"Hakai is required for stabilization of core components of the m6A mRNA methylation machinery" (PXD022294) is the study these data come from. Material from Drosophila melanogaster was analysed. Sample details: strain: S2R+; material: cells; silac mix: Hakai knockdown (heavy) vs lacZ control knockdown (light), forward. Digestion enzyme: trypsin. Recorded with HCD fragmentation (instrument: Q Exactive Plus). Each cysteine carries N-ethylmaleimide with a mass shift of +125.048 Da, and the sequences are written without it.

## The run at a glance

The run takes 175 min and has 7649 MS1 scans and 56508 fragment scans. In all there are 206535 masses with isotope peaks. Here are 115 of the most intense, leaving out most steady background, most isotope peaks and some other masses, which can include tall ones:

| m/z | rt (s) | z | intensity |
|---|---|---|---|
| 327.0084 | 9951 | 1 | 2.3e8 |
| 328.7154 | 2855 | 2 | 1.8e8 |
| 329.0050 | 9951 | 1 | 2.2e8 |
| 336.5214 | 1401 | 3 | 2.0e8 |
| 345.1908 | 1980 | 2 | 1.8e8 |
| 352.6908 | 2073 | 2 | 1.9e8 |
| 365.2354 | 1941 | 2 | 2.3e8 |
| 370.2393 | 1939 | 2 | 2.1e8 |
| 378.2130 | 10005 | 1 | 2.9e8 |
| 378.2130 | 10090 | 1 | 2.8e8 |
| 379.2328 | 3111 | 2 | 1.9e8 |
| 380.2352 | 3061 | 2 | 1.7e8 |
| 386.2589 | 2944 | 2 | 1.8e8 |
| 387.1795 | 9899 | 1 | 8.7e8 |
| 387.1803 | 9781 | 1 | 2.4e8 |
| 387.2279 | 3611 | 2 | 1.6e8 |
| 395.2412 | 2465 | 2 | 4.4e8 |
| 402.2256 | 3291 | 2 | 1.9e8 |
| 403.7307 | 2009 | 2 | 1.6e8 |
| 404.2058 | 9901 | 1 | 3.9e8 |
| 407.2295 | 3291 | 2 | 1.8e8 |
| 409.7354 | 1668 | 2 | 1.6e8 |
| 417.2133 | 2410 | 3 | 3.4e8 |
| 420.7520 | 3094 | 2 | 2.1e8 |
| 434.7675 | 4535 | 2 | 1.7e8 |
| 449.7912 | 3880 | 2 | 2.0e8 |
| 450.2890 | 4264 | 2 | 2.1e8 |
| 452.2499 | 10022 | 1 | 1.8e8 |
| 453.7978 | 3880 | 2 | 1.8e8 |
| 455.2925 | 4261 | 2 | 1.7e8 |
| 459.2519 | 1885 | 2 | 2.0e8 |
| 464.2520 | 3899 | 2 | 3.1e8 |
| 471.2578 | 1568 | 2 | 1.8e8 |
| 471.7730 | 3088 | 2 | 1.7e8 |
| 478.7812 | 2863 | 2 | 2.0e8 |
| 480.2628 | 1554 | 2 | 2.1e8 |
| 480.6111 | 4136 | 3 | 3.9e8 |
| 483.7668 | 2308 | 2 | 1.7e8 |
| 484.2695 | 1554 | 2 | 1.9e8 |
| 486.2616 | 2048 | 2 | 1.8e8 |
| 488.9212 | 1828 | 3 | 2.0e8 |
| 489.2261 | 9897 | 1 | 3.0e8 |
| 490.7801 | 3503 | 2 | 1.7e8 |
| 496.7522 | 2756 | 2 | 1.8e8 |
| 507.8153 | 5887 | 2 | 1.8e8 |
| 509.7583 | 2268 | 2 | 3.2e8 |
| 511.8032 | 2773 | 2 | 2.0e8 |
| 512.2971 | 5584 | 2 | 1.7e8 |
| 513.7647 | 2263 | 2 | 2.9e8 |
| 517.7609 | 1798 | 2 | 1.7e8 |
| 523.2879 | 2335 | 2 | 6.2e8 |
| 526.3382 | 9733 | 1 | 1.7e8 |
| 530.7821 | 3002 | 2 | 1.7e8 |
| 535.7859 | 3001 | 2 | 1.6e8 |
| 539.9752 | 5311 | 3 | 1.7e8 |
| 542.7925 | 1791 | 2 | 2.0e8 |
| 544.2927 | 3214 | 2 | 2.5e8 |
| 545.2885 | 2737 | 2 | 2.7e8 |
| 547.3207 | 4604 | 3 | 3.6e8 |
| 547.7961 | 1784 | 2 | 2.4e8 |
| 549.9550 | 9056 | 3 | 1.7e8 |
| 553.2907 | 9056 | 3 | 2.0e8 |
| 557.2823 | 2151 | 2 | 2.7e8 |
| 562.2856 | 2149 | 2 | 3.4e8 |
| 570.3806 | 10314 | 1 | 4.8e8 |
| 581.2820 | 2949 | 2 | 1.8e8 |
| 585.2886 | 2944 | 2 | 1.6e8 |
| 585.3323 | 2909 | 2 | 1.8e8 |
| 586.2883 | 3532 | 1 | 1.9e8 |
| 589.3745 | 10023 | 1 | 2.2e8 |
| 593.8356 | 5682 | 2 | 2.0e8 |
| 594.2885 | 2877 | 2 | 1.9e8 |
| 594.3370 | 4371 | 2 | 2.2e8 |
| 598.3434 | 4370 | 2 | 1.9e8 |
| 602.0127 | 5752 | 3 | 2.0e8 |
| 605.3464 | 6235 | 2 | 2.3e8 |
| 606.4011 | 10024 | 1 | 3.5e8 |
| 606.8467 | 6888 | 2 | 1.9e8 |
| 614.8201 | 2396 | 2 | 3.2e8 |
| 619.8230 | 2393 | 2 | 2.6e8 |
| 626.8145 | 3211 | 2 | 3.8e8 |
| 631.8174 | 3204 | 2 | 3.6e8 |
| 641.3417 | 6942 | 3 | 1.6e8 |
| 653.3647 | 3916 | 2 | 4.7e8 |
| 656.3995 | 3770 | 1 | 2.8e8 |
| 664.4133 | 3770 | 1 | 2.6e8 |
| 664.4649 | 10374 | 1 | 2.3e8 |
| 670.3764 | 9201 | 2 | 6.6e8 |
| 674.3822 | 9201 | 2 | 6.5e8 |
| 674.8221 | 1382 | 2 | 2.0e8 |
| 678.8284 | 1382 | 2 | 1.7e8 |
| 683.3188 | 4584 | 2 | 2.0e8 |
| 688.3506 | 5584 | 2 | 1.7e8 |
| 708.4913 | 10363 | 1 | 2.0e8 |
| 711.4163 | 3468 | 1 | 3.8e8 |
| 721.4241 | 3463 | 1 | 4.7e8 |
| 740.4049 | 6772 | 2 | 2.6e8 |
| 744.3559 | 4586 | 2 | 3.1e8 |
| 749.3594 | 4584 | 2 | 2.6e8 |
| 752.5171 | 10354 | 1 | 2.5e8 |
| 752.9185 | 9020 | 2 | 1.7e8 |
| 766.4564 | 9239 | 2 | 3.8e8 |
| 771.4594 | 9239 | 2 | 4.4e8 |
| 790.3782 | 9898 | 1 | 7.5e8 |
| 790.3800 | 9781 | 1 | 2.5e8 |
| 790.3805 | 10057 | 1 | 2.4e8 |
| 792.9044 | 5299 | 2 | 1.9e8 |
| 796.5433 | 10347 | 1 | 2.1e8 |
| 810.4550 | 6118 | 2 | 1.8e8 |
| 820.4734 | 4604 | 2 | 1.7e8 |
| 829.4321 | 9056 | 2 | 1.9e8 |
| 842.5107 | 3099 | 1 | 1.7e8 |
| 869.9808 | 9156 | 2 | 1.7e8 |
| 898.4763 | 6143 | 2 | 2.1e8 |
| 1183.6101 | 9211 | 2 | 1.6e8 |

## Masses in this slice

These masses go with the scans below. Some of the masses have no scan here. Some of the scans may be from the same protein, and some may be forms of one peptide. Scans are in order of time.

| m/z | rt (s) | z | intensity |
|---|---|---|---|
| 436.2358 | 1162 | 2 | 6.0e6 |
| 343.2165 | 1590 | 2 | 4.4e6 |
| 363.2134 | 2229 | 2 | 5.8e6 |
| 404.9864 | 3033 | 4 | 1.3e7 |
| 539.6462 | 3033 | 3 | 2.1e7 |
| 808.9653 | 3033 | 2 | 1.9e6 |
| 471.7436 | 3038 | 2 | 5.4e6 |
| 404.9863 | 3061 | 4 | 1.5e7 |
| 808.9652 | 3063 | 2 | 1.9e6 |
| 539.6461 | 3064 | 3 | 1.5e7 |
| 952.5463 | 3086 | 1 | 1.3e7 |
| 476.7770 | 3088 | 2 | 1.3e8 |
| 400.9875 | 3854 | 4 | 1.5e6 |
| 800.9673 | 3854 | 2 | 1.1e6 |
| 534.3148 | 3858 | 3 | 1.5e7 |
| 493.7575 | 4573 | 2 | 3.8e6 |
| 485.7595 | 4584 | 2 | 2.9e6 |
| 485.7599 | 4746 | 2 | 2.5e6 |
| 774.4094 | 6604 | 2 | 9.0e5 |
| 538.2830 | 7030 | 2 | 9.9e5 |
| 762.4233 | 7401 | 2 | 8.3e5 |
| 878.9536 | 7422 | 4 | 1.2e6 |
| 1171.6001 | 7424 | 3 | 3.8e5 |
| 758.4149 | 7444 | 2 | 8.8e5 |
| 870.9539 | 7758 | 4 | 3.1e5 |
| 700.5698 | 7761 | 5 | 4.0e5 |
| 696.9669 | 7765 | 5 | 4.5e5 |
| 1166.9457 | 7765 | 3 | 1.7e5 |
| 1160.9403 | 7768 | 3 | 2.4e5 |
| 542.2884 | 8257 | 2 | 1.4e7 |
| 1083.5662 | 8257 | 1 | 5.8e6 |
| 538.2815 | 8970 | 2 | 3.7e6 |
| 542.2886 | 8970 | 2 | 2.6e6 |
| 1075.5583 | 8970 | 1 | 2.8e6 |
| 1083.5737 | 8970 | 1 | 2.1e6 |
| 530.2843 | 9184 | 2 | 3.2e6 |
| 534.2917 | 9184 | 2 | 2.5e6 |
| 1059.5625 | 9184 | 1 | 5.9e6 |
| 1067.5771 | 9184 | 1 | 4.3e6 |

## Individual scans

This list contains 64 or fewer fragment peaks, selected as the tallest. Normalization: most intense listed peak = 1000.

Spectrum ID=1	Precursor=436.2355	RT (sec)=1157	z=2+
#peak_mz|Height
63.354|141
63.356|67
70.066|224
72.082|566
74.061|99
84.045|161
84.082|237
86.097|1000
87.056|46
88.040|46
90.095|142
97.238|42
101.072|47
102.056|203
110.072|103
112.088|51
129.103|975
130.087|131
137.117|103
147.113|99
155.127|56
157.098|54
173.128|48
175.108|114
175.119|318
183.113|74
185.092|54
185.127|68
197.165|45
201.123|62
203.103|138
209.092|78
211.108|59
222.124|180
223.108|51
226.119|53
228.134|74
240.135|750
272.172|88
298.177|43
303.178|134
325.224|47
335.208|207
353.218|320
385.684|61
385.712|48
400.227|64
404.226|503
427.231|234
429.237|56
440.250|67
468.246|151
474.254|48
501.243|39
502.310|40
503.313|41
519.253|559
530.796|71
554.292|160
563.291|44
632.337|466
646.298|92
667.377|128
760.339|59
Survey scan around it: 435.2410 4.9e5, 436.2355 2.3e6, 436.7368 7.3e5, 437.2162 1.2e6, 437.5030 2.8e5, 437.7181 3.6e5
Plausible peptides:
  (pyro)-QKLDTQR	fairly confident, 85%
Source protein: Eukaryotic translation initiation factor 3 subunit D-1 (eIF3d1, Q9VCK0) (or a close relative)
Peak identities: {"T immonium": 74.061, "a1+": 84.045, "K-NH3 immonium": 84.082, "L/I immonium": 86.097, "D immonium": 88.040, "Q immonium": 101.072, "R-NH3 immonium": 112.088, "y1+": 175.119, "b2-H2O+": 222.124, "b2-NH3+": 223.108, "b2+": 240.135, "y2+": 303.178, "a3+": 325.224, "b3-H2O+": 335.208, "b3+": 353.218, "y3+": 404.226, "parent-H2O++": 427.231, "a4+": 440.250, "b4+": 468.246, "y4-H2O+": 501.243, "y4+": 519.253, "y5+": 632.337}

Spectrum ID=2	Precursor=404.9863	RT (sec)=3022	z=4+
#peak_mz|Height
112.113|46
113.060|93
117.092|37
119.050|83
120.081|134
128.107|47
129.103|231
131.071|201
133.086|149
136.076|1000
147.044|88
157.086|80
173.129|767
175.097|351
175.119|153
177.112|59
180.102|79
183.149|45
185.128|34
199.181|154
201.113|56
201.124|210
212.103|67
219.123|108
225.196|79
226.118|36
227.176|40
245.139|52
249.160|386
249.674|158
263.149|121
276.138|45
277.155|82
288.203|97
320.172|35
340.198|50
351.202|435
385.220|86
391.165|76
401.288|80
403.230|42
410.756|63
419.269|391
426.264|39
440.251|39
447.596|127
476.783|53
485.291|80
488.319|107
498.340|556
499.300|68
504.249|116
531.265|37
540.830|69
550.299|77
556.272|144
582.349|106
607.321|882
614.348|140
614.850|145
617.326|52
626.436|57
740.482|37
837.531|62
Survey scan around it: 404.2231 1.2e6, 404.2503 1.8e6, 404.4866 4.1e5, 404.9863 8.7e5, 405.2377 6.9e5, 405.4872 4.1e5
Plausible peptides:
  YLIM(ox)KDPNKPIIR	confident, 99%
Source protein: Eukaryotic translation initiation factor 3 subunit D-1 (eIF3d1, Q9VCK0)
Peak identities: {"Y immonium": 136.076, "y1+": 175.119, "a2+": 249.160, "y4++": 249.674, "b2+": 277.155, "y2+": 288.203, "int PNK": 340.198, "int M(ox)KD": 391.165, "y3+": 401.288, "y7-NH3++": 410.756, "y7++": 419.269, "y11+++": 447.596, "y8++": 476.783, "y12+++": 485.291, "y4+": 498.340, "int IM(ox)KD": 504.249, "y9++": 540.830, "y10-CH4SO++": 582.349, "y10++": 614.348, "y10++ iso1": 614.850, "y5+": 626.436, "y6+": 740.482, "y7+": 837.531}

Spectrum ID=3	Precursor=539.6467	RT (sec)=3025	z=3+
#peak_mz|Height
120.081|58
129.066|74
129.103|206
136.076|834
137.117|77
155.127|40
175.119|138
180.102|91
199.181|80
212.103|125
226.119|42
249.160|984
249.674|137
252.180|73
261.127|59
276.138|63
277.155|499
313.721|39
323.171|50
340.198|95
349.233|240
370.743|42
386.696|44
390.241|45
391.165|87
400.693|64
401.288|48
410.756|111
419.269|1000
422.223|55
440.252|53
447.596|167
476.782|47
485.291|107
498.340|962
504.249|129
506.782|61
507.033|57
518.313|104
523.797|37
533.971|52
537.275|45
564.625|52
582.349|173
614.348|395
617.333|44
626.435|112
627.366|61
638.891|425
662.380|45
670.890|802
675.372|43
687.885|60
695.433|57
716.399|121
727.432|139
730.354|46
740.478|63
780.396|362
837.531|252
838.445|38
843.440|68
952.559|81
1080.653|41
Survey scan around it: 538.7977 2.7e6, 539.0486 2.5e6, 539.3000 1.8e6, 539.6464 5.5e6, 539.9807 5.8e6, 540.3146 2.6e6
Same neutral mass as scan 2, at another charge and at about the same time. The peaks in common include scan 2's y5+, y6+, y7+, y7++, y8++, y10++, y11+++ and y12+++.
Plausible peptides:
  YLIM(ox)KDPNKPIIR	confident, 99%
Source protein: Eukaryotic translation initiation factor 3 subunit D-1 (eIF3d1, Q9VCK0)
Peak identities: {"Y immonium": 136.076, "y1+": 175.119, "int PN": 212.103, "a2+": 249.160, "y4++": 249.674, "int IM(ox)": 261.127, "int M(ox)K": 276.138, "b2+": 277.155, "y5++": 313.721, "int PNK": 340.198, "y6++": 370.743, "b3+": 390.241, "int M(ox)KD": 391.165, "y3+": 401.288, "y7-NH3++": 410.756, "y7++": 419.269, "y11+++": 447.596, "y8++": 476.782, "y12+++": 485.291, "y4+": 498.340, "int IM(ox)KD": 504.249, "parent-CH4SO+++": 518.313, "parent-NH3+++": 533.971, "b4+": 537.275, "y10-CH4SO++": 582.349, "y10++": 614.348, "y5+": 626.435, "y11-CH4SO++": 638.891, "y11-NH3++": 662.380, "y11++": 670.890, "y12-CH4SO++": 695.433, "b6-CH4SO+": 716.399, "y12++": 727.432, "y6+": 740.478, "b6+": 780.396, "y7+": 837.531, "y8+": 952.559, "y9+": 1080.653}

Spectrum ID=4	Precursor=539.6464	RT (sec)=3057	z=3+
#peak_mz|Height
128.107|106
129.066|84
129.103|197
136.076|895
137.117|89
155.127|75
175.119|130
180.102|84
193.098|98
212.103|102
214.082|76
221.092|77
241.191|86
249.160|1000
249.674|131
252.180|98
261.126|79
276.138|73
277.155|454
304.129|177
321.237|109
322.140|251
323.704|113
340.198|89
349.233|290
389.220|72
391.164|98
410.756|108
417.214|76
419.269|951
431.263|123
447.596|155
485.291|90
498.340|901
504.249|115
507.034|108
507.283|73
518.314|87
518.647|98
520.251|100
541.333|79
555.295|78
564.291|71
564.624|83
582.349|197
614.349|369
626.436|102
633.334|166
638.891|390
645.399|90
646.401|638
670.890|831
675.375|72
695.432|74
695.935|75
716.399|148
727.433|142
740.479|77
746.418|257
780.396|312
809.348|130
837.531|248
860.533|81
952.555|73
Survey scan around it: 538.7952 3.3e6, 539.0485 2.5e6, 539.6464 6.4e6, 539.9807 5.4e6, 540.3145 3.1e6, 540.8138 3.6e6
The same precursor as scan 3. Recurring here: that scan's y7+, y7++, y8+, y10++, y11++, y11+++, y12++ and y12+++.
Plausible peptides:
  YLIM(ox)KDPNKPIIR	confident, 99%
Source protein: Eukaryotic translation initiation factor 3 subunit D-1 (eIF3d1, Q9VCK0)
Peak identities: {"Y immonium": 136.076, "y1+": 175.119, "int PN": 212.103, "a2+": 249.160, "y4++": 249.674, "int IM(ox)": 261.126, "int M(ox)K": 276.138, "b2+": 277.155, "int PNK": 340.198, "int IM(ox)K": 389.220, "int M(ox)KD": 391.164, "y7-NH3++": 410.756, "y7++": 419.269, "y11+++": 447.596, "y12+++": 485.291, "y4+": 498.340, "int IM(ox)KD": 504.249, "parent-CH4SO+++": 518.314, "parent-CH4SO+++ iso1": 518.647, "y10-CH4SO++": 582.349, "y10++": 614.349, "y5+": 626.436, "y11-CH4SO++": 638.891, "y11++": 670.890, "y12-CH4SO++": 695.432, "y12-CH4SO++ iso1": 695.935, "b6-CH4SO+": 716.399, "y12++": 727.433, "y6+": 740.479, "b6+": 780.396, "y7+": 837.531, "y8+": 952.555}

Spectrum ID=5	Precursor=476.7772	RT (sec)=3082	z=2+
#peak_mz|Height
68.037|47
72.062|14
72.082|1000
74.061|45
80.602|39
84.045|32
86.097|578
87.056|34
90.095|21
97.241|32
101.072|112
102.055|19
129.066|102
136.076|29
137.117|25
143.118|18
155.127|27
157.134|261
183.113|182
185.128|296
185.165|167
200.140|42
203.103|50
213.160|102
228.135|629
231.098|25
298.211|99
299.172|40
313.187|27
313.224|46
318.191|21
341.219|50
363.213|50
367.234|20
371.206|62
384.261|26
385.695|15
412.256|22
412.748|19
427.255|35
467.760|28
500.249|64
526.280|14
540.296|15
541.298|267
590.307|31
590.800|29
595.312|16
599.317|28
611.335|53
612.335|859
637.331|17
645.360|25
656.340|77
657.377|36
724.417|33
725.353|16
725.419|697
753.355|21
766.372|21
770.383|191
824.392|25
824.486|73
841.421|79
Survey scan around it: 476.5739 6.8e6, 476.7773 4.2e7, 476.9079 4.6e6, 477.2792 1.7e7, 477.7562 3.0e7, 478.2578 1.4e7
Plausible peptides:
  GAVLANELR(+10)	confident, 99%
Source protein: Eukaryotic translation initiation factor 3 subunit D-1 (eIF3d1, Q9VCK0)
Peak identities: {"V immonium": 72.082, "E-H2O immonium": 84.045, "L/I immonium": 86.097, "N immonium": 87.056, "a2+": 101.072, "E immonium": 102.055, "b2+": 129.066, "y1+": 185.128, "int VL-CO": 185.165, "a3+": 200.140, "int VL": 213.160, "b3+": 228.135, "y2+": 298.211, "int LAN": 299.172, "a4+": 313.224, "b4+": 341.219, "y6++": 363.213, "a5+": 384.261, "b5+": 412.256, "y7++": 412.748, "y3+": 427.255, "y4+": 541.298, "y5-NH3+": 595.312, "y5+": 612.335, "b7-H2O+": 637.331, "y6+": 725.419, "y7+": 824.486}

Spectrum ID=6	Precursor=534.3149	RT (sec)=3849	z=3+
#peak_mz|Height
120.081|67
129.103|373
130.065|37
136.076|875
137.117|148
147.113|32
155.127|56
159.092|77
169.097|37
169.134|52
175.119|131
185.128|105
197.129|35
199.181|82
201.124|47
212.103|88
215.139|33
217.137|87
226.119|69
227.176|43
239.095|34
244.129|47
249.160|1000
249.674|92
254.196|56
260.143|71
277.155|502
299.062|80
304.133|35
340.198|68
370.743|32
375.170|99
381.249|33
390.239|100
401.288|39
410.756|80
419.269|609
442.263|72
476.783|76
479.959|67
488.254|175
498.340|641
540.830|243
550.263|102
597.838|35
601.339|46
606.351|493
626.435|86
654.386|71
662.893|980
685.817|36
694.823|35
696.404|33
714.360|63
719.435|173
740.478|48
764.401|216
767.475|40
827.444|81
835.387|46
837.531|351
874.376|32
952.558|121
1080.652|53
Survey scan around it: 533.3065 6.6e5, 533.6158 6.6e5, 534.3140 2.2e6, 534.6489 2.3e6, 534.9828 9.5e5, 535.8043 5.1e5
Compared with scan 2, the neutral mass is about 15.99 Da lighter. The peaks in common include scan 2's y4+, y4++, y5+, y6+, y7+, y7++, y8++ and y9++. Shifted by that mass, divided by the ion's charge: that scan's y10++ to 606.351, y11+++ to 442.263, y12+++ to 479.959.
Plausible peptides:
  YLIMKDPNKPIIR	confident, 99%
Source protein: Eukaryotic translation initiation factor 3 subunit D-1 (eIF3d1, Q9VCK0)
Peak identities: {"Y immonium": 136.076, "y1+": 175.119, "int LI-CO": 199.181, "int PN": 212.103, "int LI": 227.176, "int KD": 244.129, "a2+": 249.160, "y4++": 249.674, "int MK": 260.143, "b2+": 277.155, "int PNK": 340.198, "y6++": 370.743, "int MKD": 375.170, "b3+": 390.239, "y3+": 401.288, "y7-NH3++": 410.756, "y7++": 419.269, "y11+++": 442.263, "y8++": 476.783, "y12+++": 479.959, "b8++": 488.254, "y4+": 498.340, "y9++": 540.830, "y10-NH3++": 597.838, "y10++": 606.351, "y5+": 626.435, "y11++": 662.893, "y12++": 719.435, "y6+": 740.478, "b6+": 764.401, "y7+": 837.531, "y8+": 952.558, "y9+": 1080.652}

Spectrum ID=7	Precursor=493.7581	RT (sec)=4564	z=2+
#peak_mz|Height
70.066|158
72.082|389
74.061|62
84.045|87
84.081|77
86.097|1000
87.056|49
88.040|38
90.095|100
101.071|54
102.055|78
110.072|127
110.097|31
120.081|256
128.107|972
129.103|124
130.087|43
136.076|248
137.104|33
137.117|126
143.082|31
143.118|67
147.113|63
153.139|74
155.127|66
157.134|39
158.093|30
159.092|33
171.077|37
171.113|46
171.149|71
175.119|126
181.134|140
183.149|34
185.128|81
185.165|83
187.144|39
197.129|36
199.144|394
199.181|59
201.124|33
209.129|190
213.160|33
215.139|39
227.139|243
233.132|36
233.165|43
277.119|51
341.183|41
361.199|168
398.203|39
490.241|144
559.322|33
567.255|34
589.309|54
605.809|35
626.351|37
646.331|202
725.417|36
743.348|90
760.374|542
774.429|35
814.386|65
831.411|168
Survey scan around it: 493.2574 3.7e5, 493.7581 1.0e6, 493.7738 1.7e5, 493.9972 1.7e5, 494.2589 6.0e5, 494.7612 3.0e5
Plausible peptides:
  (ac)-LANGVEWR	fairly confident, 85%
Source protein: Eukaryotic translation initiation factor 3 subunit D-1 (eIF3d1, Q9VCK0)
Peak identities: {"V immonium": 72.082, "E-H2O immonium": 84.045, "L/I immonium": 86.097, "N immonium": 87.056, "E immonium": 102.055, "a1+": 128.107, "y1-NH3+": 158.093, "W immonium": 159.092, "y1+": 175.119, "a2+": 199.144, "b2-H2O+": 209.129, "b2+": 227.139, "b3+": 341.183, "y2+": 361.199, "b4+": 398.203, "y3+": 490.241, "y4+": 589.309, "y5+": 646.331, "y6-NH3+": 743.348, "y6+": 760.374, "y7-NH3+": 814.386, "y7+": 831.411}

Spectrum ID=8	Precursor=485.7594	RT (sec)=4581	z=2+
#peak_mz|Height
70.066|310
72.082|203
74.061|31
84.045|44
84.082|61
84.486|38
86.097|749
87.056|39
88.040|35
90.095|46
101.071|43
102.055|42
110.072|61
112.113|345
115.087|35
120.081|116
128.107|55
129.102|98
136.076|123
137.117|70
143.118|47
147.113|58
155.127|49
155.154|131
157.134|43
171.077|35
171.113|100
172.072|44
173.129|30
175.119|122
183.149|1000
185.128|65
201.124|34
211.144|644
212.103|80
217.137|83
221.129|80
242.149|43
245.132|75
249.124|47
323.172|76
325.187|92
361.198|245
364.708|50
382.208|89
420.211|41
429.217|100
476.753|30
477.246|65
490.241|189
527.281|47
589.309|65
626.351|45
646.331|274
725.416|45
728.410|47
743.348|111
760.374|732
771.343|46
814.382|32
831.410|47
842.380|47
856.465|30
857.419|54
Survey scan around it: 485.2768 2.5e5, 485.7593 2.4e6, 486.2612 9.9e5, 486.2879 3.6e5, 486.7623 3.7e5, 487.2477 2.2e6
Compared with scan 7, this peptide measures about 16.00 Da lighter. Shared peaks include scan 7's y1+, y2+, y3+, y4+, y5+, y6+ and y7+. Moved by the same mass: scan 7's b2+ to 211.144, b3+ to 325.187, b4+ to 382.208.
Plausible peptides:
  (+26)-LANGVEWR	fairly confident, 85%
Source protein: Eukaryotic translation initiation factor 3 subunit D-1 (eIF3d1, Q9VCK0)
Peak identities: {"V immonium": 72.082, "E-H2O immonium": 84.045, "L/I immonium": 86.097, "N immonium": 87.056, "E immonium": 102.055, "a1+": 112.113, "int NG": 172.072, "y1+": 175.119, "a2+": 183.149, "b2+": 211.144, "b3+": 325.187, "y2+": 361.198, "b4+": 382.208, "parent-H2O++": 476.753, "parent-NH3++": 477.246, "y3+": 490.241, "y4+": 589.309, "y5+": 646.331, "y6-NH3+": 743.348, "y6+": 760.374, "y7-NH3+": 814.382, "y7+": 831.410}

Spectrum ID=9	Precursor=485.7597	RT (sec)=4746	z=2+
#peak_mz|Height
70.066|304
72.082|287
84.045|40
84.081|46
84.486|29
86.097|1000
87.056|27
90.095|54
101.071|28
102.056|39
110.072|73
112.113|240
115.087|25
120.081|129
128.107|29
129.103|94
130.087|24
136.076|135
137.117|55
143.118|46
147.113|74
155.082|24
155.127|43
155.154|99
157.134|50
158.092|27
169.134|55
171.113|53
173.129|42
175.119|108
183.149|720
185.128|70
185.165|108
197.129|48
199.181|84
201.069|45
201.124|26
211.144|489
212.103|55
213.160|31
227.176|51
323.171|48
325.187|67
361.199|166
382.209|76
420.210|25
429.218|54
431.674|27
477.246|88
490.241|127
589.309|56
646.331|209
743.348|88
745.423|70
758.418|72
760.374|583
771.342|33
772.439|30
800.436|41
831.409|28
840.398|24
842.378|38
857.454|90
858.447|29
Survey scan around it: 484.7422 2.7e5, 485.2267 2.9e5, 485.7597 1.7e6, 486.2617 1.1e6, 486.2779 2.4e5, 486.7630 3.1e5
The same precursor as scan 8, but 3 min later. Shared peaks include that scan's b4+, y1+, y2+, y3+, y4+, y5+, y6+ and y7+.
Plausible peptides:
  (+26)-LANGVEWR	leaning, 80%
Source protein: Eukaryotic translation initiation factor 3 subunit D-1 (eIF3d1, Q9VCK0), if the peptide is right
Peak identities: {"V immonium": 72.082, "E-H2O immonium": 84.045, "L/I immonium": 86.097, "N immonium": 87.056, "E immonium": 102.056, "a1+": 112.113, "y1-NH3+": 158.092, "y1+": 175.119, "a2+": 183.149, "b2+": 211.144, "b3+": 325.187, "y2+": 361.199, "b4+": 382.209, "parent-NH3++": 477.246, "y3+": 490.241, "y4+": 589.309, "y5+": 646.331, "y6-NH3+": 743.348, "y6+": 760.374, "y7+": 831.409}

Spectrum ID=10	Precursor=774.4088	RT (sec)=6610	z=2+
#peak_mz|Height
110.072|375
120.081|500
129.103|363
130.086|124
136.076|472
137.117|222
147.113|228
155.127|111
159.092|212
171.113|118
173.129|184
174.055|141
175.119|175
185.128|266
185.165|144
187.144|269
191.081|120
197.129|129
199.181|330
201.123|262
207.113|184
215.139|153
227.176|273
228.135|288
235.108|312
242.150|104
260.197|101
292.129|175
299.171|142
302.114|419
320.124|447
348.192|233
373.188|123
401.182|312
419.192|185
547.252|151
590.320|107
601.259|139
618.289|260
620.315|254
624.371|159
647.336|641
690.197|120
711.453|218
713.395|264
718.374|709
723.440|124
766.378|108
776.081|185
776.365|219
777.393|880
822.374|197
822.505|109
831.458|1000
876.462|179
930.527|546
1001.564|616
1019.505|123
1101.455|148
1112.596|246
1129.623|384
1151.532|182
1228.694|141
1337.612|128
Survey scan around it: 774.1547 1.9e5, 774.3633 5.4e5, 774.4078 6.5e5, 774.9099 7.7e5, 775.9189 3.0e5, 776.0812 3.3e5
Plausible peptides:
  W(diox)TVQAVLAGSDQLK	fairly confident, 90%
Source protein: Eukaryotic translation initiation factor 3 subunit D-1 (eIF3d1, Q9VCK0)
Peak identities: {"y1-H2O+": 129.103, "y1-NH3+": 130.086, "y1+": 147.113, "W immonium": 159.092, "int AV": 171.113, "int TV-CO": 173.129, "int LA": 185.128, "a1+": 191.081, "int TV": 201.123, "int VQ": 228.135, "int QL": 242.150, "y2+": 260.197, "a2+": 292.129, "int VQA": 299.171, "b2-H2O+": 302.114, "b2+": 320.124, "b3-H2O+": 401.182, "b3+": 419.192, "b4+": 547.252, "y5+": 590.320, "b5-NH3+": 601.259, "b5+": 618.289, "y6+": 647.336, "y7+": 718.374, "y8+": 831.458, "y9+": 930.527, "y10+": 1001.564, "y11-NH3+": 1112.596, "y11+": 1129.623, "y12+": 1228.694}

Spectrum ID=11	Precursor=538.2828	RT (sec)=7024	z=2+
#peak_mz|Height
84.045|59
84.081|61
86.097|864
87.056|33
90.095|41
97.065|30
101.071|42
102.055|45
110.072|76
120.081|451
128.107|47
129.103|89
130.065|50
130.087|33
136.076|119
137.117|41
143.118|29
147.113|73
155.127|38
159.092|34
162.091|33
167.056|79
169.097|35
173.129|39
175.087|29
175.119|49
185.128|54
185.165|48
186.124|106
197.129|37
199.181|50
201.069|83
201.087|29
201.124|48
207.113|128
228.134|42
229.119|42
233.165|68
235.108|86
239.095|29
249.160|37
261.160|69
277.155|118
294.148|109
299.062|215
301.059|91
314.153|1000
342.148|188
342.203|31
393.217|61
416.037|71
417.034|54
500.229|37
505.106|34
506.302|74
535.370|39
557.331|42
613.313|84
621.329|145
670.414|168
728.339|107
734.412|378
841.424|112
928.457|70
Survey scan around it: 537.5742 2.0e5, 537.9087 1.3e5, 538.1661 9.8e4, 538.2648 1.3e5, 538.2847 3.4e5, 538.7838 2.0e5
Plausible peptides:
  CIIDLVM(ox)K	confident, 99%
Source protein: Eukaryotic translation initiation factor 3 subunit D-1 (eIF3d1, Q9VCK0)
Peak identities: {"K-NH3 immonium": 84.081, "L/I immonium": 86.097, "y1-H2O+": 129.103, "y1-NH3+": 130.087, "y1+": 147.113, "a1+": 201.069, "int ID-CO": 201.124, "int ID": 229.119, "y2+": 294.148, "a2+": 314.153, "b2+": 342.148, "int IID": 342.203, "y3+": 393.217, "y4+": 506.302, "y5-CH4SO+": 557.331, "y5+": 621.329, "y6-CH4SO+": 670.414, "y6+": 734.412}
Probable co-eluting peptide: FSLDLCPR, 2+, precursor 538.27. Ions: y1+ 175.119, b2+ 235.108, y3+ 500.229, y4+ 613.313, y5+ 728.339, y6+ 841.424, y7+ 928.457

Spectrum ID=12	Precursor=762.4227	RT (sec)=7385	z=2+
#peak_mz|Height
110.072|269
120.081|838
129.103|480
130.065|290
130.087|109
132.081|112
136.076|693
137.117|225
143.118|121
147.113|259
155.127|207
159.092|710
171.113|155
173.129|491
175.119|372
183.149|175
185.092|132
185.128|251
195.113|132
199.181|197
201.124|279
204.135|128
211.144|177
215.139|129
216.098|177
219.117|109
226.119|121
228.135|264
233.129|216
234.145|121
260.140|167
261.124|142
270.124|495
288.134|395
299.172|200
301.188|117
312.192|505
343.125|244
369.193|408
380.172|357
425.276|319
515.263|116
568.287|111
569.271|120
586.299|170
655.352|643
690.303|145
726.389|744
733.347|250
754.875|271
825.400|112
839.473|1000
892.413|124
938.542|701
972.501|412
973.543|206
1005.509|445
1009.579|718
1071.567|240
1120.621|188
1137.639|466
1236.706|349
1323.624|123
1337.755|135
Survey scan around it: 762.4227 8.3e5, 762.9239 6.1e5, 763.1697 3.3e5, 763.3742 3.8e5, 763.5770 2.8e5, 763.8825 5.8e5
Plausible peptides:
  WTVQAVLAGSDQLK(+8)	confident, 99%
Source protein: Eukaryotic translation initiation factor 3 subunit D-1 (eIF3d1, Q9VCK0)
Peak identities: {"y1-H2O+": 137.117, "int AV-CO": 143.118, "y1+": 155.127, "W immonium": 159.092, "int AV": 171.113, "int TV-CO": 173.129, "int LA": 185.128, "int TV": 201.124, "int AGS": 216.098, "int VQ": 228.135, "a2+": 260.140, "b2-H2O+": 270.124, "b2+": 288.134, "int VQA": 299.172, "b3-H2O+": 369.193, "b4+": 515.263, "b5-H2O+": 568.287, "b5-NH3+": 569.271, "b5+": 586.299, "y6+": 655.352, "y7+": 726.389, "y8+": 839.473, "y9+": 938.542, "y10+": 1009.579, "y11-NH3+": 1120.621, "y11+": 1137.639, "y12+": 1236.706, "y13+": 1337.755}

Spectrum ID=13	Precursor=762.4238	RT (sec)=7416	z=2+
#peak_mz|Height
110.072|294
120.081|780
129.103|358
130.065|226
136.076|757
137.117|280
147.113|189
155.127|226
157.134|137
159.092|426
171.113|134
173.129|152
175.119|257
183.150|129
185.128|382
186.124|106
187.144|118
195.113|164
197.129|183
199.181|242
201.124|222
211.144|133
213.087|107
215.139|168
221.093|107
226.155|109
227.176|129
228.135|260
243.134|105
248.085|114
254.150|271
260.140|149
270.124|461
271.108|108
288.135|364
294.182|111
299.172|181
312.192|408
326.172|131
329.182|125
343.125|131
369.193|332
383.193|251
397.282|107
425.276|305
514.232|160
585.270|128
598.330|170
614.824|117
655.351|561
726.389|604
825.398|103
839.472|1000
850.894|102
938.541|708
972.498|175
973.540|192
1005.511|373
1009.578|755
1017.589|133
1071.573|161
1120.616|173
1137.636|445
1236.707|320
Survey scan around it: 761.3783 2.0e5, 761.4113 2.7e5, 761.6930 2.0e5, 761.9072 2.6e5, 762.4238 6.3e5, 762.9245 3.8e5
The same precursor as scan 12. The peaks in common include that scan's y1+, y6+, y7+, y8+, y9+, y10+, y11+ and y12+.
Plausible peptides:
  WTVQAVLAGSDQLK(+8)	confident, 99%
Source protein: Eukaryotic translation initiation factor 3 subunit D-1 (eIF3d1, Q9VCK0)
Peak identities: {"y1-H2O+": 137.117, "y1+": 155.127, "W immonium": 159.092, "a2+": 260.140, "b2-H2O+": 270.124, "b2+": 288.135, "int VQA": 299.172, "int TVQ": 329.182, "b3-H2O+": 369.193, "y5+": 598.330, "y6+": 655.351, "y7+": 726.389, "y8+": 839.472, "y9+": 938.541, "y10+": 1009.578, "y11-NH3+": 1120.616, "y11+": 1137.636, "y12+": 1236.707}

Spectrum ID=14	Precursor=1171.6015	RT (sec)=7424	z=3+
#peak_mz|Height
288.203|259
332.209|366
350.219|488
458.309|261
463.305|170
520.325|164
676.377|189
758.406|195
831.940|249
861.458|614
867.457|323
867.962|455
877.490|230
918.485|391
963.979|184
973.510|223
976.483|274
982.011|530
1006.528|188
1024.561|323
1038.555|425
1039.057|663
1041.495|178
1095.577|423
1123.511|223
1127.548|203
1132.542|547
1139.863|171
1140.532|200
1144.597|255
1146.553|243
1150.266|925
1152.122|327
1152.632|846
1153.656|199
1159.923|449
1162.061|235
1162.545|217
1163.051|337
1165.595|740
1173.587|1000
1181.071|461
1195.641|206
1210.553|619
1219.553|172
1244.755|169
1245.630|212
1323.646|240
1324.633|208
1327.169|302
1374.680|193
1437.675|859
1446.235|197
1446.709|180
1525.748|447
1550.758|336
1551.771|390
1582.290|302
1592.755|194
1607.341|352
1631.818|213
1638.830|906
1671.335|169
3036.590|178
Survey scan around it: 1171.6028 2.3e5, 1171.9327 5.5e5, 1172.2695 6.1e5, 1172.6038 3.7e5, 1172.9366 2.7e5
Plausible peptides:
  HVILGTQQFKPHEFATQINLSM(ox)DNAW(diox)GILR	fairly confident, 90%
Source protein: Eukaryotic translation initiation factor 3 subunit D-1 (eIF3d1, Q9VCK0)
Peak identities: {"y2+": 288.203, "b3-H2O+": 332.209, "b3+": 350.219, "y4+": 458.309, "b4+": 463.305, "b5+": 520.325, "y5+": 676.377, "b13++": 758.406, "b14++": 831.940, "y7+": 861.458, "b15++": 867.457, "b15++ iso1": 867.962, "b8+": 877.490, "b17-NH3++": 973.510, "y8+": 976.483, "b17++": 982.011, "b9+": 1024.561, "b18++": 1038.555, "b18++ iso1": 1039.057, "b19++": 1095.577, "y9+": 1123.511, "y19++": 1132.542, "y10-CH4SO+": 1146.553, "parent-CH4SO+++": 1150.266, "b20++": 1152.122, "b20++ iso1": 1152.632, "parent-H2O+++": 1165.595, "y20++": 1181.071, "b21++": 1195.641, "y10+": 1210.553, "y11+": 1323.646, "b24-H2O++": 1374.680, "y12+": 1437.675, "y24++": 1446.709, "y26++": 1525.748, "y13+": 1550.758, "y13+ iso1": 1551.771, "y27++": 1582.290, "y28++": 1638.830}

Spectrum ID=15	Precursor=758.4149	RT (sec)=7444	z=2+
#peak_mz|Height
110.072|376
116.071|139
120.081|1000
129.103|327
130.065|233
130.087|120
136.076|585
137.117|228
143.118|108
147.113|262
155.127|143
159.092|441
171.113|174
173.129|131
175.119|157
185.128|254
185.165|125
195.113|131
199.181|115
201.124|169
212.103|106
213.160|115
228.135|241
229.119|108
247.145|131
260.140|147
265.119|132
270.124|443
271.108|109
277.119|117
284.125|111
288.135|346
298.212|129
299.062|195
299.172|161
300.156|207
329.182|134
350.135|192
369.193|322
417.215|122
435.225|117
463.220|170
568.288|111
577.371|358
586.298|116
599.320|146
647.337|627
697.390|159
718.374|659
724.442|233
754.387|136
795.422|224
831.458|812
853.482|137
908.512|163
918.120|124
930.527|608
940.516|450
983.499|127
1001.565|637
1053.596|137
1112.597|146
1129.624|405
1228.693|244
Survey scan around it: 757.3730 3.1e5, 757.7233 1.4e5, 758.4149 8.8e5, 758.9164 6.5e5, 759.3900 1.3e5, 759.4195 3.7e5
Relative to scan 12, the neutral mass is about 8.02 Da lighter. Recurring here: that scan's b2+ and b5+. Shifted by that mass: that scan's y1+ to 147.113, y6+ to 647.337, y7+ to 718.374, y8+ to 831.458, y9+ to 930.527.
Plausible peptides:
  WTVQAVLAGSDQLK	confident, 99%
Source protein: Eukaryotic translation initiation factor 3 subunit D-1 (eIF3d1, Q9VCK0)
Peak identities: {"y1-H2O+": 129.103, "y1-NH3+": 130.087, "int AV-CO": 143.118, "y1+": 147.113, "W immonium": 159.092, "int AV": 171.113, "int TV-CO": 173.129, "int LA": 185.128, "int VL-CO": 185.165, "int TV": 201.124, "int VL": 213.160, "int VQ": 228.135, "a2+": 260.140, "b2-H2O+": 270.124, "b2+": 288.135, "int VQA": 299.172, "int TVQ": 329.182, "b3-H2O+": 369.193, "b5-H2O+": 568.288, "b5+": 586.298, "y6+": 647.337, "y7+": 718.374, "y8+": 831.458, "y9+": 930.527, "y10+": 1001.565, "y11-NH3+": 1112.597, "y11+": 1129.624, "y12+": 1228.693}

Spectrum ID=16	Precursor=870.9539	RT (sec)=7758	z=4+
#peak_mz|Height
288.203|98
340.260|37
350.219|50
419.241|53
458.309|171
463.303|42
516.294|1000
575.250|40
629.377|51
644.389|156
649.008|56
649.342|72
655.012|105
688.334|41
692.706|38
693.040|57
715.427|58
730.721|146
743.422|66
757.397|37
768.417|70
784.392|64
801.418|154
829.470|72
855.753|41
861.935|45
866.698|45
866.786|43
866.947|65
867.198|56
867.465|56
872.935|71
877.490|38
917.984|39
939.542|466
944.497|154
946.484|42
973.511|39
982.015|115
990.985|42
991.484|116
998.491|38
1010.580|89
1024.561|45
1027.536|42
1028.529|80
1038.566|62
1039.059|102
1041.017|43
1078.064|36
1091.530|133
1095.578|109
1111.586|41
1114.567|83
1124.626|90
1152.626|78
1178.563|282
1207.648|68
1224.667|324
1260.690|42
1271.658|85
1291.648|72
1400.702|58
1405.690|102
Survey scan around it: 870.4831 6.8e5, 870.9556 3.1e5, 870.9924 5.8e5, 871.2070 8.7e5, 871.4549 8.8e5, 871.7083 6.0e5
Against scan 14, the neutral mass is about 32.00 Da lighter. Shared peaks include scan 14's b4+, b8+, b9+, b15++, b17++, b19++, y2+ and y4+. Moved by the same mass: that scan's y5+ to 644.389, y7+ to 829.470, y8+ to 944.497, y9+ to 1091.530, y10+ to 1178.563.
Plausible peptides:
  HVILGTQQFKPHEFATQINLSM(ox)DNAWGILR	confident, 99%
Source protein: Eukaryotic translation initiation factor 3 subunit D-1 (eIF3d1, Q9VCK0)
Peak identities: {"y2+": 288.203, "b3+": 350.219, "y4+": 458.309, "b4+": 463.303, "y5+": 644.389, "b17+++": 655.012, "b18+++": 692.706, "b18+++ iso1": 693.040, "y6+": 715.427, "b19+++": 730.721, "b20+++": 768.417, "y7+": 829.470, "parent-NH3++++": 866.698, "parent-NH3++++ iso1": 866.947, "parent-NH3++++ iso2": 867.198, "b15++": 867.465, "b8+": 877.490, "b16++": 917.984, "y8+": 944.497, "b17++": 982.015, "b9+": 1024.561, "y9-CH4SO+": 1027.536, "y9+": 1091.530, "b19++": 1095.578, "y10-CH4SO+": 1114.567, "y10+": 1178.563, "y11+": 1291.648, "y12+": 1405.690}
Probable co-eluting peptide: ILLEM(ox)NAPVNIPPFR, 2+, precursor 870.48. Ions: b3+ 340.260, y3+ 419.241, y4+ 516.294, y5+ 629.377, y6+ 743.422, b7+ 801.418, y8+ 939.542, y9+ 1010.580, b10+ 1111.586, y10+ 1124.626, b11+ 1224.667, y11+ 1271.658, y12+ 1400.702

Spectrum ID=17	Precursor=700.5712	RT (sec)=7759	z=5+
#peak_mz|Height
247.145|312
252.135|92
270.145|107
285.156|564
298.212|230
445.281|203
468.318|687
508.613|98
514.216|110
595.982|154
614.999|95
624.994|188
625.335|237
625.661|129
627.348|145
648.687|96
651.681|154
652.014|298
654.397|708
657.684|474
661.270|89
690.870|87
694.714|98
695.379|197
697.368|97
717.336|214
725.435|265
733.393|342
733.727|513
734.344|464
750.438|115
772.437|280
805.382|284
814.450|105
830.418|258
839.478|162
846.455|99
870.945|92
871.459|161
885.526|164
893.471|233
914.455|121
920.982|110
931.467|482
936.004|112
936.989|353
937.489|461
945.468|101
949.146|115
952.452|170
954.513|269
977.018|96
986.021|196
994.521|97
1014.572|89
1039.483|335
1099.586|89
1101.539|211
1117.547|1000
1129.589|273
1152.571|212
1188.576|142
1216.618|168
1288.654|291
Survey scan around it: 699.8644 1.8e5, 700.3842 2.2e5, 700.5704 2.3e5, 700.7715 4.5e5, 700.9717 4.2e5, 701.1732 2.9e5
Plausible peptides:
  HVILGTQQFK(+8)PHEFATQINLSM(ox)DNAWGILR(+10)	fairly confident, 90%
Source protein: Eukaryotic translation initiation factor 3 subunit D-1 (eIF3d1, Q9VCK0)
Peak identities: {"y2+": 298.212, "y4+": 468.318, "b13+++": 508.613, "b16+++": 614.999, "y5+": 654.397, "b17+++": 657.684, "b18+++": 695.379, "y6+": 725.435, "b19+++": 733.393, "b19+++ iso1": 733.727, "y7+": 839.478, "b25+++": 949.146, "y8+": 954.513, "b17-H2O++": 977.018, "b17++": 986.021, "b19++": 1099.586, "y9+": 1101.539, "y10+": 1188.576}

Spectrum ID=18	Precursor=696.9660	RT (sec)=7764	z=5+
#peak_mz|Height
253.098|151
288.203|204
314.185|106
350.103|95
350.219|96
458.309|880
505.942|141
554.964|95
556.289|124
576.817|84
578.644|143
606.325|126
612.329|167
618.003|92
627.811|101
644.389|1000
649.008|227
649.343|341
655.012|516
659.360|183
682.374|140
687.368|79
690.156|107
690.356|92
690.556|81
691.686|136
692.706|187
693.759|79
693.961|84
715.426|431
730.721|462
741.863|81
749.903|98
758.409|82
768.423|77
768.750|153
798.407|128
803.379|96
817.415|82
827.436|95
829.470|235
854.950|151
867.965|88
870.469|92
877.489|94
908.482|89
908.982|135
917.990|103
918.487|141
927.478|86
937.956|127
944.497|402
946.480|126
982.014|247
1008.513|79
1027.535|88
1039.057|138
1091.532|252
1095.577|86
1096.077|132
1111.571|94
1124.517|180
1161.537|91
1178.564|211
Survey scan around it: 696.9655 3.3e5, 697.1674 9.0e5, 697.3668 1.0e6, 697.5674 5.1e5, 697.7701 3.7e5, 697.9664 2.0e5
Same neutral mass as scan 16, at another charge and at about the same time. Shared peaks include scan 16's y2+, y4+, y5+, y6+, y7+, y8+, y9+ and y10+.
Plausible peptides:
  HVILGTQQFKPHEFATQINLSM(ox)DNAWGILR	confident, 99%
Source protein: Eukaryotic translation initiation factor 3 subunit D-1 (eIF3d1, Q9VCK0)
Peak identities: {"y2+": 288.203, "y5-NH3++": 314.185, "int SM(ox)D": 350.103, "b3+": 350.219, "y4+": 458.309, "b13+++": 505.942, "b14+++": 554.964, "b15+++": 578.644, "b16+++": 612.329, "y5+": 644.389, "b17+++": 655.012, "b18+++": 692.706, "y6+": 715.426, "b19+++": 730.721, "b13++": 758.409, "b20+++": 768.423, "y7+": 829.470, "b8+": 877.489, "b16-H2O++": 908.982, "b16++": 917.990, "b16++ iso1": 918.487, "y8-NH3+": 927.478, "y8+": 944.497, "b25+++": 946.480, "b17++": 982.014, "y9-CH4SO+": 1027.535, "y9+": 1091.532, "b19++": 1095.577, "b19++ iso1": 1096.077, "y10-NH3+": 1161.537, "y10+": 1178.564}

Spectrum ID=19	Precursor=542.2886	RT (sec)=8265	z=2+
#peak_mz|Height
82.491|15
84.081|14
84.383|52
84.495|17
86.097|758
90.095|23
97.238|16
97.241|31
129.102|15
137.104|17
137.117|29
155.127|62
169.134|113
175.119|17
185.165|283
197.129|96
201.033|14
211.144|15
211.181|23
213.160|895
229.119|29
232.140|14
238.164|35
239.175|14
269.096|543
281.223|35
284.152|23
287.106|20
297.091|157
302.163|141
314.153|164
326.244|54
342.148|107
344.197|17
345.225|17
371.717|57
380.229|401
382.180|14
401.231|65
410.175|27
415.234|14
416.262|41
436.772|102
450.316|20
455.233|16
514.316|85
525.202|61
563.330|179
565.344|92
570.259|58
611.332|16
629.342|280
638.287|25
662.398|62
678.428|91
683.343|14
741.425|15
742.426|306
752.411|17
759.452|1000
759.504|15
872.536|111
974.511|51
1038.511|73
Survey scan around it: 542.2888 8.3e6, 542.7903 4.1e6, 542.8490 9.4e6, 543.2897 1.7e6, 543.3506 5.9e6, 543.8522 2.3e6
Compared with scan 11, the neutral mass is about 8.01 Da heavier. Shared peaks include scan 11's b2+. Shifted by that mass: that scan's y1+ to 155.127, y2+ to 302.163, y3+ to 401.231, y4+ to 514.316, y5+ to 629.342.
Plausible peptides:
  CIIDLVM(ox)K(+8)	confident, 99%
Source protein: Eukaryotic translation initiation factor 3 subunit D-1 (eIF3d1, Q9VCK0)
Peak identities: {"L/I immonium": 86.097, "y1-H2O+": 137.117, "y1+": 155.127, "y2-CH4SO+": 238.164, "y2-H2O+": 284.152, "y2+": 302.163, "a2+": 314.153, "b2+": 342.148, "y6++": 371.717, "y3+": 401.231, "y4-CH4SO+": 450.316, "b3+": 455.233, "y4+": 514.316, "y5-CH4SO+": 565.344, "b4+": 570.259, "y5-H2O+": 611.332, "y5+": 629.342, "y6-CH4SO+": 678.428, "b5+": 683.343, "y6+": 742.426}

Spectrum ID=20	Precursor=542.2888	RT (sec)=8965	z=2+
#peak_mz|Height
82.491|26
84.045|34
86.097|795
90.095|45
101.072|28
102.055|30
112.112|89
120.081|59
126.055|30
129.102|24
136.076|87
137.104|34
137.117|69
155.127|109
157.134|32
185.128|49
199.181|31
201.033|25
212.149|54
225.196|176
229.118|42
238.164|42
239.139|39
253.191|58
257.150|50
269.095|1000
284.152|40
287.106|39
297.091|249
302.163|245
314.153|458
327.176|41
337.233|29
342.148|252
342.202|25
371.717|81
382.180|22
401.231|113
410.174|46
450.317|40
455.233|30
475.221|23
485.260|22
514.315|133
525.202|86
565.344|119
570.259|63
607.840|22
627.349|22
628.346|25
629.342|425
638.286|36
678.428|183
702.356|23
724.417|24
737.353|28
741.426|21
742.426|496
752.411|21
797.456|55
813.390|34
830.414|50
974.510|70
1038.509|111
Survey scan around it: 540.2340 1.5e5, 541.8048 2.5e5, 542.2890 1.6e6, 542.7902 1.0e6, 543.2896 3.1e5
The same precursor as scan 19, but 12 min later. Recurring here: scan 19's b4+, y1+, y2+, y3+, y4+, y5+, y6+ and y6++.
Plausible peptides:
  CIIDLVM(ox)K(+8)	confident, 99%
Source protein: Eukaryotic translation initiation factor 3 subunit D-1 (eIF3d1, Q9VCK0)
Peak identities: {"L/I immonium": 86.097, "y1-H2O+": 137.117, "y1+": 155.127, "int ID": 229.118, "y2-CH4SO+": 238.164, "y2-H2O+": 284.152, "y2+": 302.163, "a2+": 314.153, "y3-CH4SO+": 337.233, "b2+": 342.148, "int IID": 342.202, "y6++": 371.717, "y3+": 401.231, "y4-CH4SO+": 450.317, "b3+": 455.233, "int DLVM(ox)": 475.221, "y4+": 514.315, "y5-CH4SO+": 565.344, "b4+": 570.259, "y5+": 629.342, "y6-CH4SO+": 678.428, "y6-H2O+": 724.417, "y6+": 742.426}

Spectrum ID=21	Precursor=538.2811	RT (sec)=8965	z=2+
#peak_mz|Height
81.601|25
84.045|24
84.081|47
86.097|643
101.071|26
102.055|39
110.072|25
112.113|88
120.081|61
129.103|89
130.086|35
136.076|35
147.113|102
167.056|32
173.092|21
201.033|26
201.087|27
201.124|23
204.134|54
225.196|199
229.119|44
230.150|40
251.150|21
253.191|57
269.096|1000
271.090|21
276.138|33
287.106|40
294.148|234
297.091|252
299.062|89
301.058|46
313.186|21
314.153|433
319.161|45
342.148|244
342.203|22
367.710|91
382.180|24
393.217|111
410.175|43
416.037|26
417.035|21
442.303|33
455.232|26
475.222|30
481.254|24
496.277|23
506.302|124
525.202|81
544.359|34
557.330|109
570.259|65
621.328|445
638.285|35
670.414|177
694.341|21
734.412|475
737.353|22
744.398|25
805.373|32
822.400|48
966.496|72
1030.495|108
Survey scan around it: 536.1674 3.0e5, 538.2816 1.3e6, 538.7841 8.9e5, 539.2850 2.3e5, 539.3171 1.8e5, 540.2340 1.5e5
The same precursor as scan 11, but 32 min later. Recurring here: scan 11's b2+, y1+, y2+, y3+, y4+, y5+ and y6+.
Plausible peptides:
  CIIDLVM(ox)K	confident, 99%
Source protein: Eukaryotic translation initiation factor 3 subunit D-1 (eIF3d1, Q9VCK0)
Peak identities: {"K-NH3 immonium": 84.081, "L/I immonium": 86.097, "y1-H2O+": 129.103, "y1-NH3+": 130.086, "y1+": 147.113, "int ID-CO": 201.124, "int ID": 229.119, "y2-CH4SO+": 230.150, "y2-H2O+": 276.138, "y2+": 294.148, "a2+": 314.153, "b2+": 342.148, "int IID": 342.203, "y6++": 367.710, "y3+": 393.217, "y4-CH4SO+": 442.303, "b3+": 455.232, "int DLVM(ox)": 475.222, "y4+": 506.302, "y5-CH4SO+": 557.330, "b4+": 570.259, "y5+": 621.328, "y6-CH4SO+": 670.414, "y6+": 734.412}

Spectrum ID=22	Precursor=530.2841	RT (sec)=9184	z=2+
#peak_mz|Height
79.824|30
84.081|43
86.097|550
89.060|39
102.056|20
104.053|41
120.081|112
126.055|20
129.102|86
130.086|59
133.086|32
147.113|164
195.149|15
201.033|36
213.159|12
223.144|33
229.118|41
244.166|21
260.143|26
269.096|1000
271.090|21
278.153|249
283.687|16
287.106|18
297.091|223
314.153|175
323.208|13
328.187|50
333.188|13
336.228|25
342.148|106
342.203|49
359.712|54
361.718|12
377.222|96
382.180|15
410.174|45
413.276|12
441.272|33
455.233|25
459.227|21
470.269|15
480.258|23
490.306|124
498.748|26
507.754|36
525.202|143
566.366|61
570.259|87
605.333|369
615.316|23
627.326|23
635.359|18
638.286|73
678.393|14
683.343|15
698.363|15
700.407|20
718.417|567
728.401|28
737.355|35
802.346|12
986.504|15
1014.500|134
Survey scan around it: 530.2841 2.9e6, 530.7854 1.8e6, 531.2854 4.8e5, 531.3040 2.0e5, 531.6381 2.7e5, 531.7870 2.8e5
Relative to scan 21, the neutral mass is about 15.99 Da lighter. The peaks in common include that scan's b2+, b3+, b4+ and y1+. Shifted by that mass: scan 21's y2+ to 278.153, y3+ to 377.222, y4+ to 490.306, y5+ to 605.333, y6+ to 718.417.
Plausible peptides:
  CIIDLVMK	confident, 99%
Source protein: Eukaryotic translation initiation factor 3 subunit D-1 (eIF3d1, Q9VCK0)
Peak identities: {"K-NH3 immonium": 84.081, "L/I immonium": 86.097, "M immonium": 104.053, "y1-H2O+": 129.102, "y1-NH3+": 130.086, "y1+": 147.113, "int LV": 213.159, "int ID": 229.118, "y2-H2O+": 260.143, "y2+": 278.153, "a2+": 314.153, "int DLV": 328.187, "b2+": 342.148, "int IID": 342.203, "y6++": 359.712, "y3+": 377.222, "int IDLV": 441.272, "b3+": 455.233, "int DLVM": 459.227, "y4+": 490.306, "b4+": 570.259, "y5+": 605.333, "b5+": 683.343, "y6-H2O+": 700.407, "y6+": 718.417}

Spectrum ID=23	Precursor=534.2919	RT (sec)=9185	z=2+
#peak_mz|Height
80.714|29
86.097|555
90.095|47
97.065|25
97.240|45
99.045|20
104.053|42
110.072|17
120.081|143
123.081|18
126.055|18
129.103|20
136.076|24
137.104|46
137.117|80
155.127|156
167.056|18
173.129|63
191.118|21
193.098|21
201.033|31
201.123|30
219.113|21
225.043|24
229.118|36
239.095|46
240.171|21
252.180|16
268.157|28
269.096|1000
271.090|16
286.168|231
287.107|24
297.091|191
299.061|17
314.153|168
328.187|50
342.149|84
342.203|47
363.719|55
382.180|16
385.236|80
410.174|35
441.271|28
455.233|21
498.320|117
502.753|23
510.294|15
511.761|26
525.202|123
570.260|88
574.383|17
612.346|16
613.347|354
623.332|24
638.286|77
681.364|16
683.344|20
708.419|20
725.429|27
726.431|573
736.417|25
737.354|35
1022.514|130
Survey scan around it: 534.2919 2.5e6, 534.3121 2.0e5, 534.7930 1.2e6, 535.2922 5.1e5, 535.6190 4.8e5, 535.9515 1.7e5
Against scan 22, this peptide measures about 8.02 Da heavier. Shared peaks include that scan's b2+, b3+, b4+ and b5+. Shifted by that mass: scan 22's y1+ to 155.127, y2+ to 286.168, y3+ to 385.236, y4+ to 498.320, y5+ to 613.347.
Plausible peptides:
  CIIDLVMK(+8)	confident, 99%
Source protein: Eukaryotic translation initiation factor 3 subunit D-1 (eIF3d1, Q9VCK0)
Peak identities: {"L/I immonium": 86.097, "M immonium": 104.053, "y1-H2O+": 137.117, "y1+": 155.127, "int ID-CO": 201.123, "int ID": 229.118, "y2-H2O+": 268.157, "y2+": 286.168, "a2+": 314.153, "int DLV": 328.187, "b2+": 342.149, "int IID": 342.203, "y6++": 363.719, "y3+": 385.236, "int IDLV": 441.271, "b3+": 455.233, "y4+": 498.320, "b4+": 570.260, "y5+": 613.347, "b5+": 683.344, "y6-H2O+": 708.419, "y6+": 726.431}

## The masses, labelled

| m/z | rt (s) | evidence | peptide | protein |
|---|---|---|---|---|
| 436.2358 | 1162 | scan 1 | (pyro)-QKLDTQR | eIF3d1 (or a close relative) |
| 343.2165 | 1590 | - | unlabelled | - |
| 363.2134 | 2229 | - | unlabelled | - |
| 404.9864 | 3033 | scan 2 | YLIM(ox)KDPNKPIIR | eIF3d1 |
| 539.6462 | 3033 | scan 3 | YLIM(ox)KDPNKPIIR | eIF3d1 |
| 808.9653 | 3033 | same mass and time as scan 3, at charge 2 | YLIM(ox)KDPNKPIIR | eIF3d1 |
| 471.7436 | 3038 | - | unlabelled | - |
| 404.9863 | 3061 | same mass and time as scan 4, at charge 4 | YLIM(ox)KDPNKPIIR | eIF3d1 |
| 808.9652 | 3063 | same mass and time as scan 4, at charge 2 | YLIM(ox)KDPNKPIIR | eIF3d1 |
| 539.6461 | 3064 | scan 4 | YLIM(ox)KDPNKPIIR | eIF3d1 |
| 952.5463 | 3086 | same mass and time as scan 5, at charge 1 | GAVLANELR(+10) | eIF3d1 |
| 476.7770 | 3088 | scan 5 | GAVLANELR(+10) | eIF3d1 |
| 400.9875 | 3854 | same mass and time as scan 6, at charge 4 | YLIMKDPNKPIIR | eIF3d1 |
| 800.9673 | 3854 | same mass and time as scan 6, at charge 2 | YLIMKDPNKPIIR | eIF3d1 |
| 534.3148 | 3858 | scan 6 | YLIMKDPNKPIIR | eIF3d1 |
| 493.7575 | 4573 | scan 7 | (ac)-LANGVEWR | eIF3d1 |
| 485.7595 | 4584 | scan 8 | (+26)-LANGVEWR | eIF3d1 |
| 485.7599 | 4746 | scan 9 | (+26)-LANGVEWR (uncertain) | eIF3d1, if the peptide is right |
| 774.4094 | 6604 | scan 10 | W(diox)TVQAVLAGSDQLK | eIF3d1 |
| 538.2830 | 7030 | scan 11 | CIIDLVM(ox)K | eIF3d1 |
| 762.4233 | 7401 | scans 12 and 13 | WTVQAVLAGSDQLK(+8) | eIF3d1 |
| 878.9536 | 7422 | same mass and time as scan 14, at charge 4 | HVILGTQQFKPHEFATQINLSM(ox)DNAW(diox)GILR | eIF3d1 |
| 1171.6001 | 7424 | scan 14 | HVILGTQQFKPHEFATQINLSM(ox)DNAW(diox)GILR | eIF3d1 |
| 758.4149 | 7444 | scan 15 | WTVQAVLAGSDQLK | eIF3d1 |
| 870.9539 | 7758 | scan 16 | HVILGTQQFKPHEFATQINLSM(ox)DNAWGILR | eIF3d1 |
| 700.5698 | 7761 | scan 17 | HVILGTQQFK(+8)PHEFATQINLSM(ox)DNAWGILR(+10) | eIF3d1 |
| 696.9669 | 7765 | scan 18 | HVILGTQQFKPHEFATQINLSM(ox)DNAWGILR | eIF3d1 |
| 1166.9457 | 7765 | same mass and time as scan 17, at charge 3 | HVILGTQQFK(+8)PHEFATQINLSM(ox)DNAWGILR(+10) | eIF3d1 |
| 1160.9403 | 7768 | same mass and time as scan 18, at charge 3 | HVILGTQQFKPHEFATQINLSM(ox)DNAWGILR | eIF3d1 |
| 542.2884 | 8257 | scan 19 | CIIDLVM(ox)K(+8) | eIF3d1 |
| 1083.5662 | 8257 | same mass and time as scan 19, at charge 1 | CIIDLVM(ox)K(+8) | eIF3d1 |
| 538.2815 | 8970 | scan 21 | CIIDLVM(ox)K | eIF3d1 |
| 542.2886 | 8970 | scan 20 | CIIDLVM(ox)K(+8) | eIF3d1 |
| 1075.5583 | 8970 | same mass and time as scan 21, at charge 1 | CIIDLVM(ox)K | eIF3d1 |
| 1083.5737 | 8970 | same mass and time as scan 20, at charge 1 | CIIDLVM(ox)K(+8) | eIF3d1 |
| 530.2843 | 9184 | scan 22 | CIIDLVMK | eIF3d1 |
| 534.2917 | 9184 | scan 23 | CIIDLVMK(+8) | eIF3d1 |
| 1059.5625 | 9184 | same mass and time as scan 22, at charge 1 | CIIDLVMK | eIF3d1 |
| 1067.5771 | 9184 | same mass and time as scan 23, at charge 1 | CIIDLVMK(+8) | eIF3d1 |

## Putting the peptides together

- Scans 1, 2, 3, 4, 5, 6, 7, 8, 10, 11, 12, 13, 14, 15, 16, 17, 18, 19, 20, 21, 22 and 23: 7 peptides of Eukaryotic translation initiation factor 3 subunit D-1 (eIF3d1, Q9VCK0). These scans cover residues 410-433, 442-455, 470-507 and 513-525 of its 560 residues. 1 of the peptides could also come from a close relative. Scan 9 may belong here too.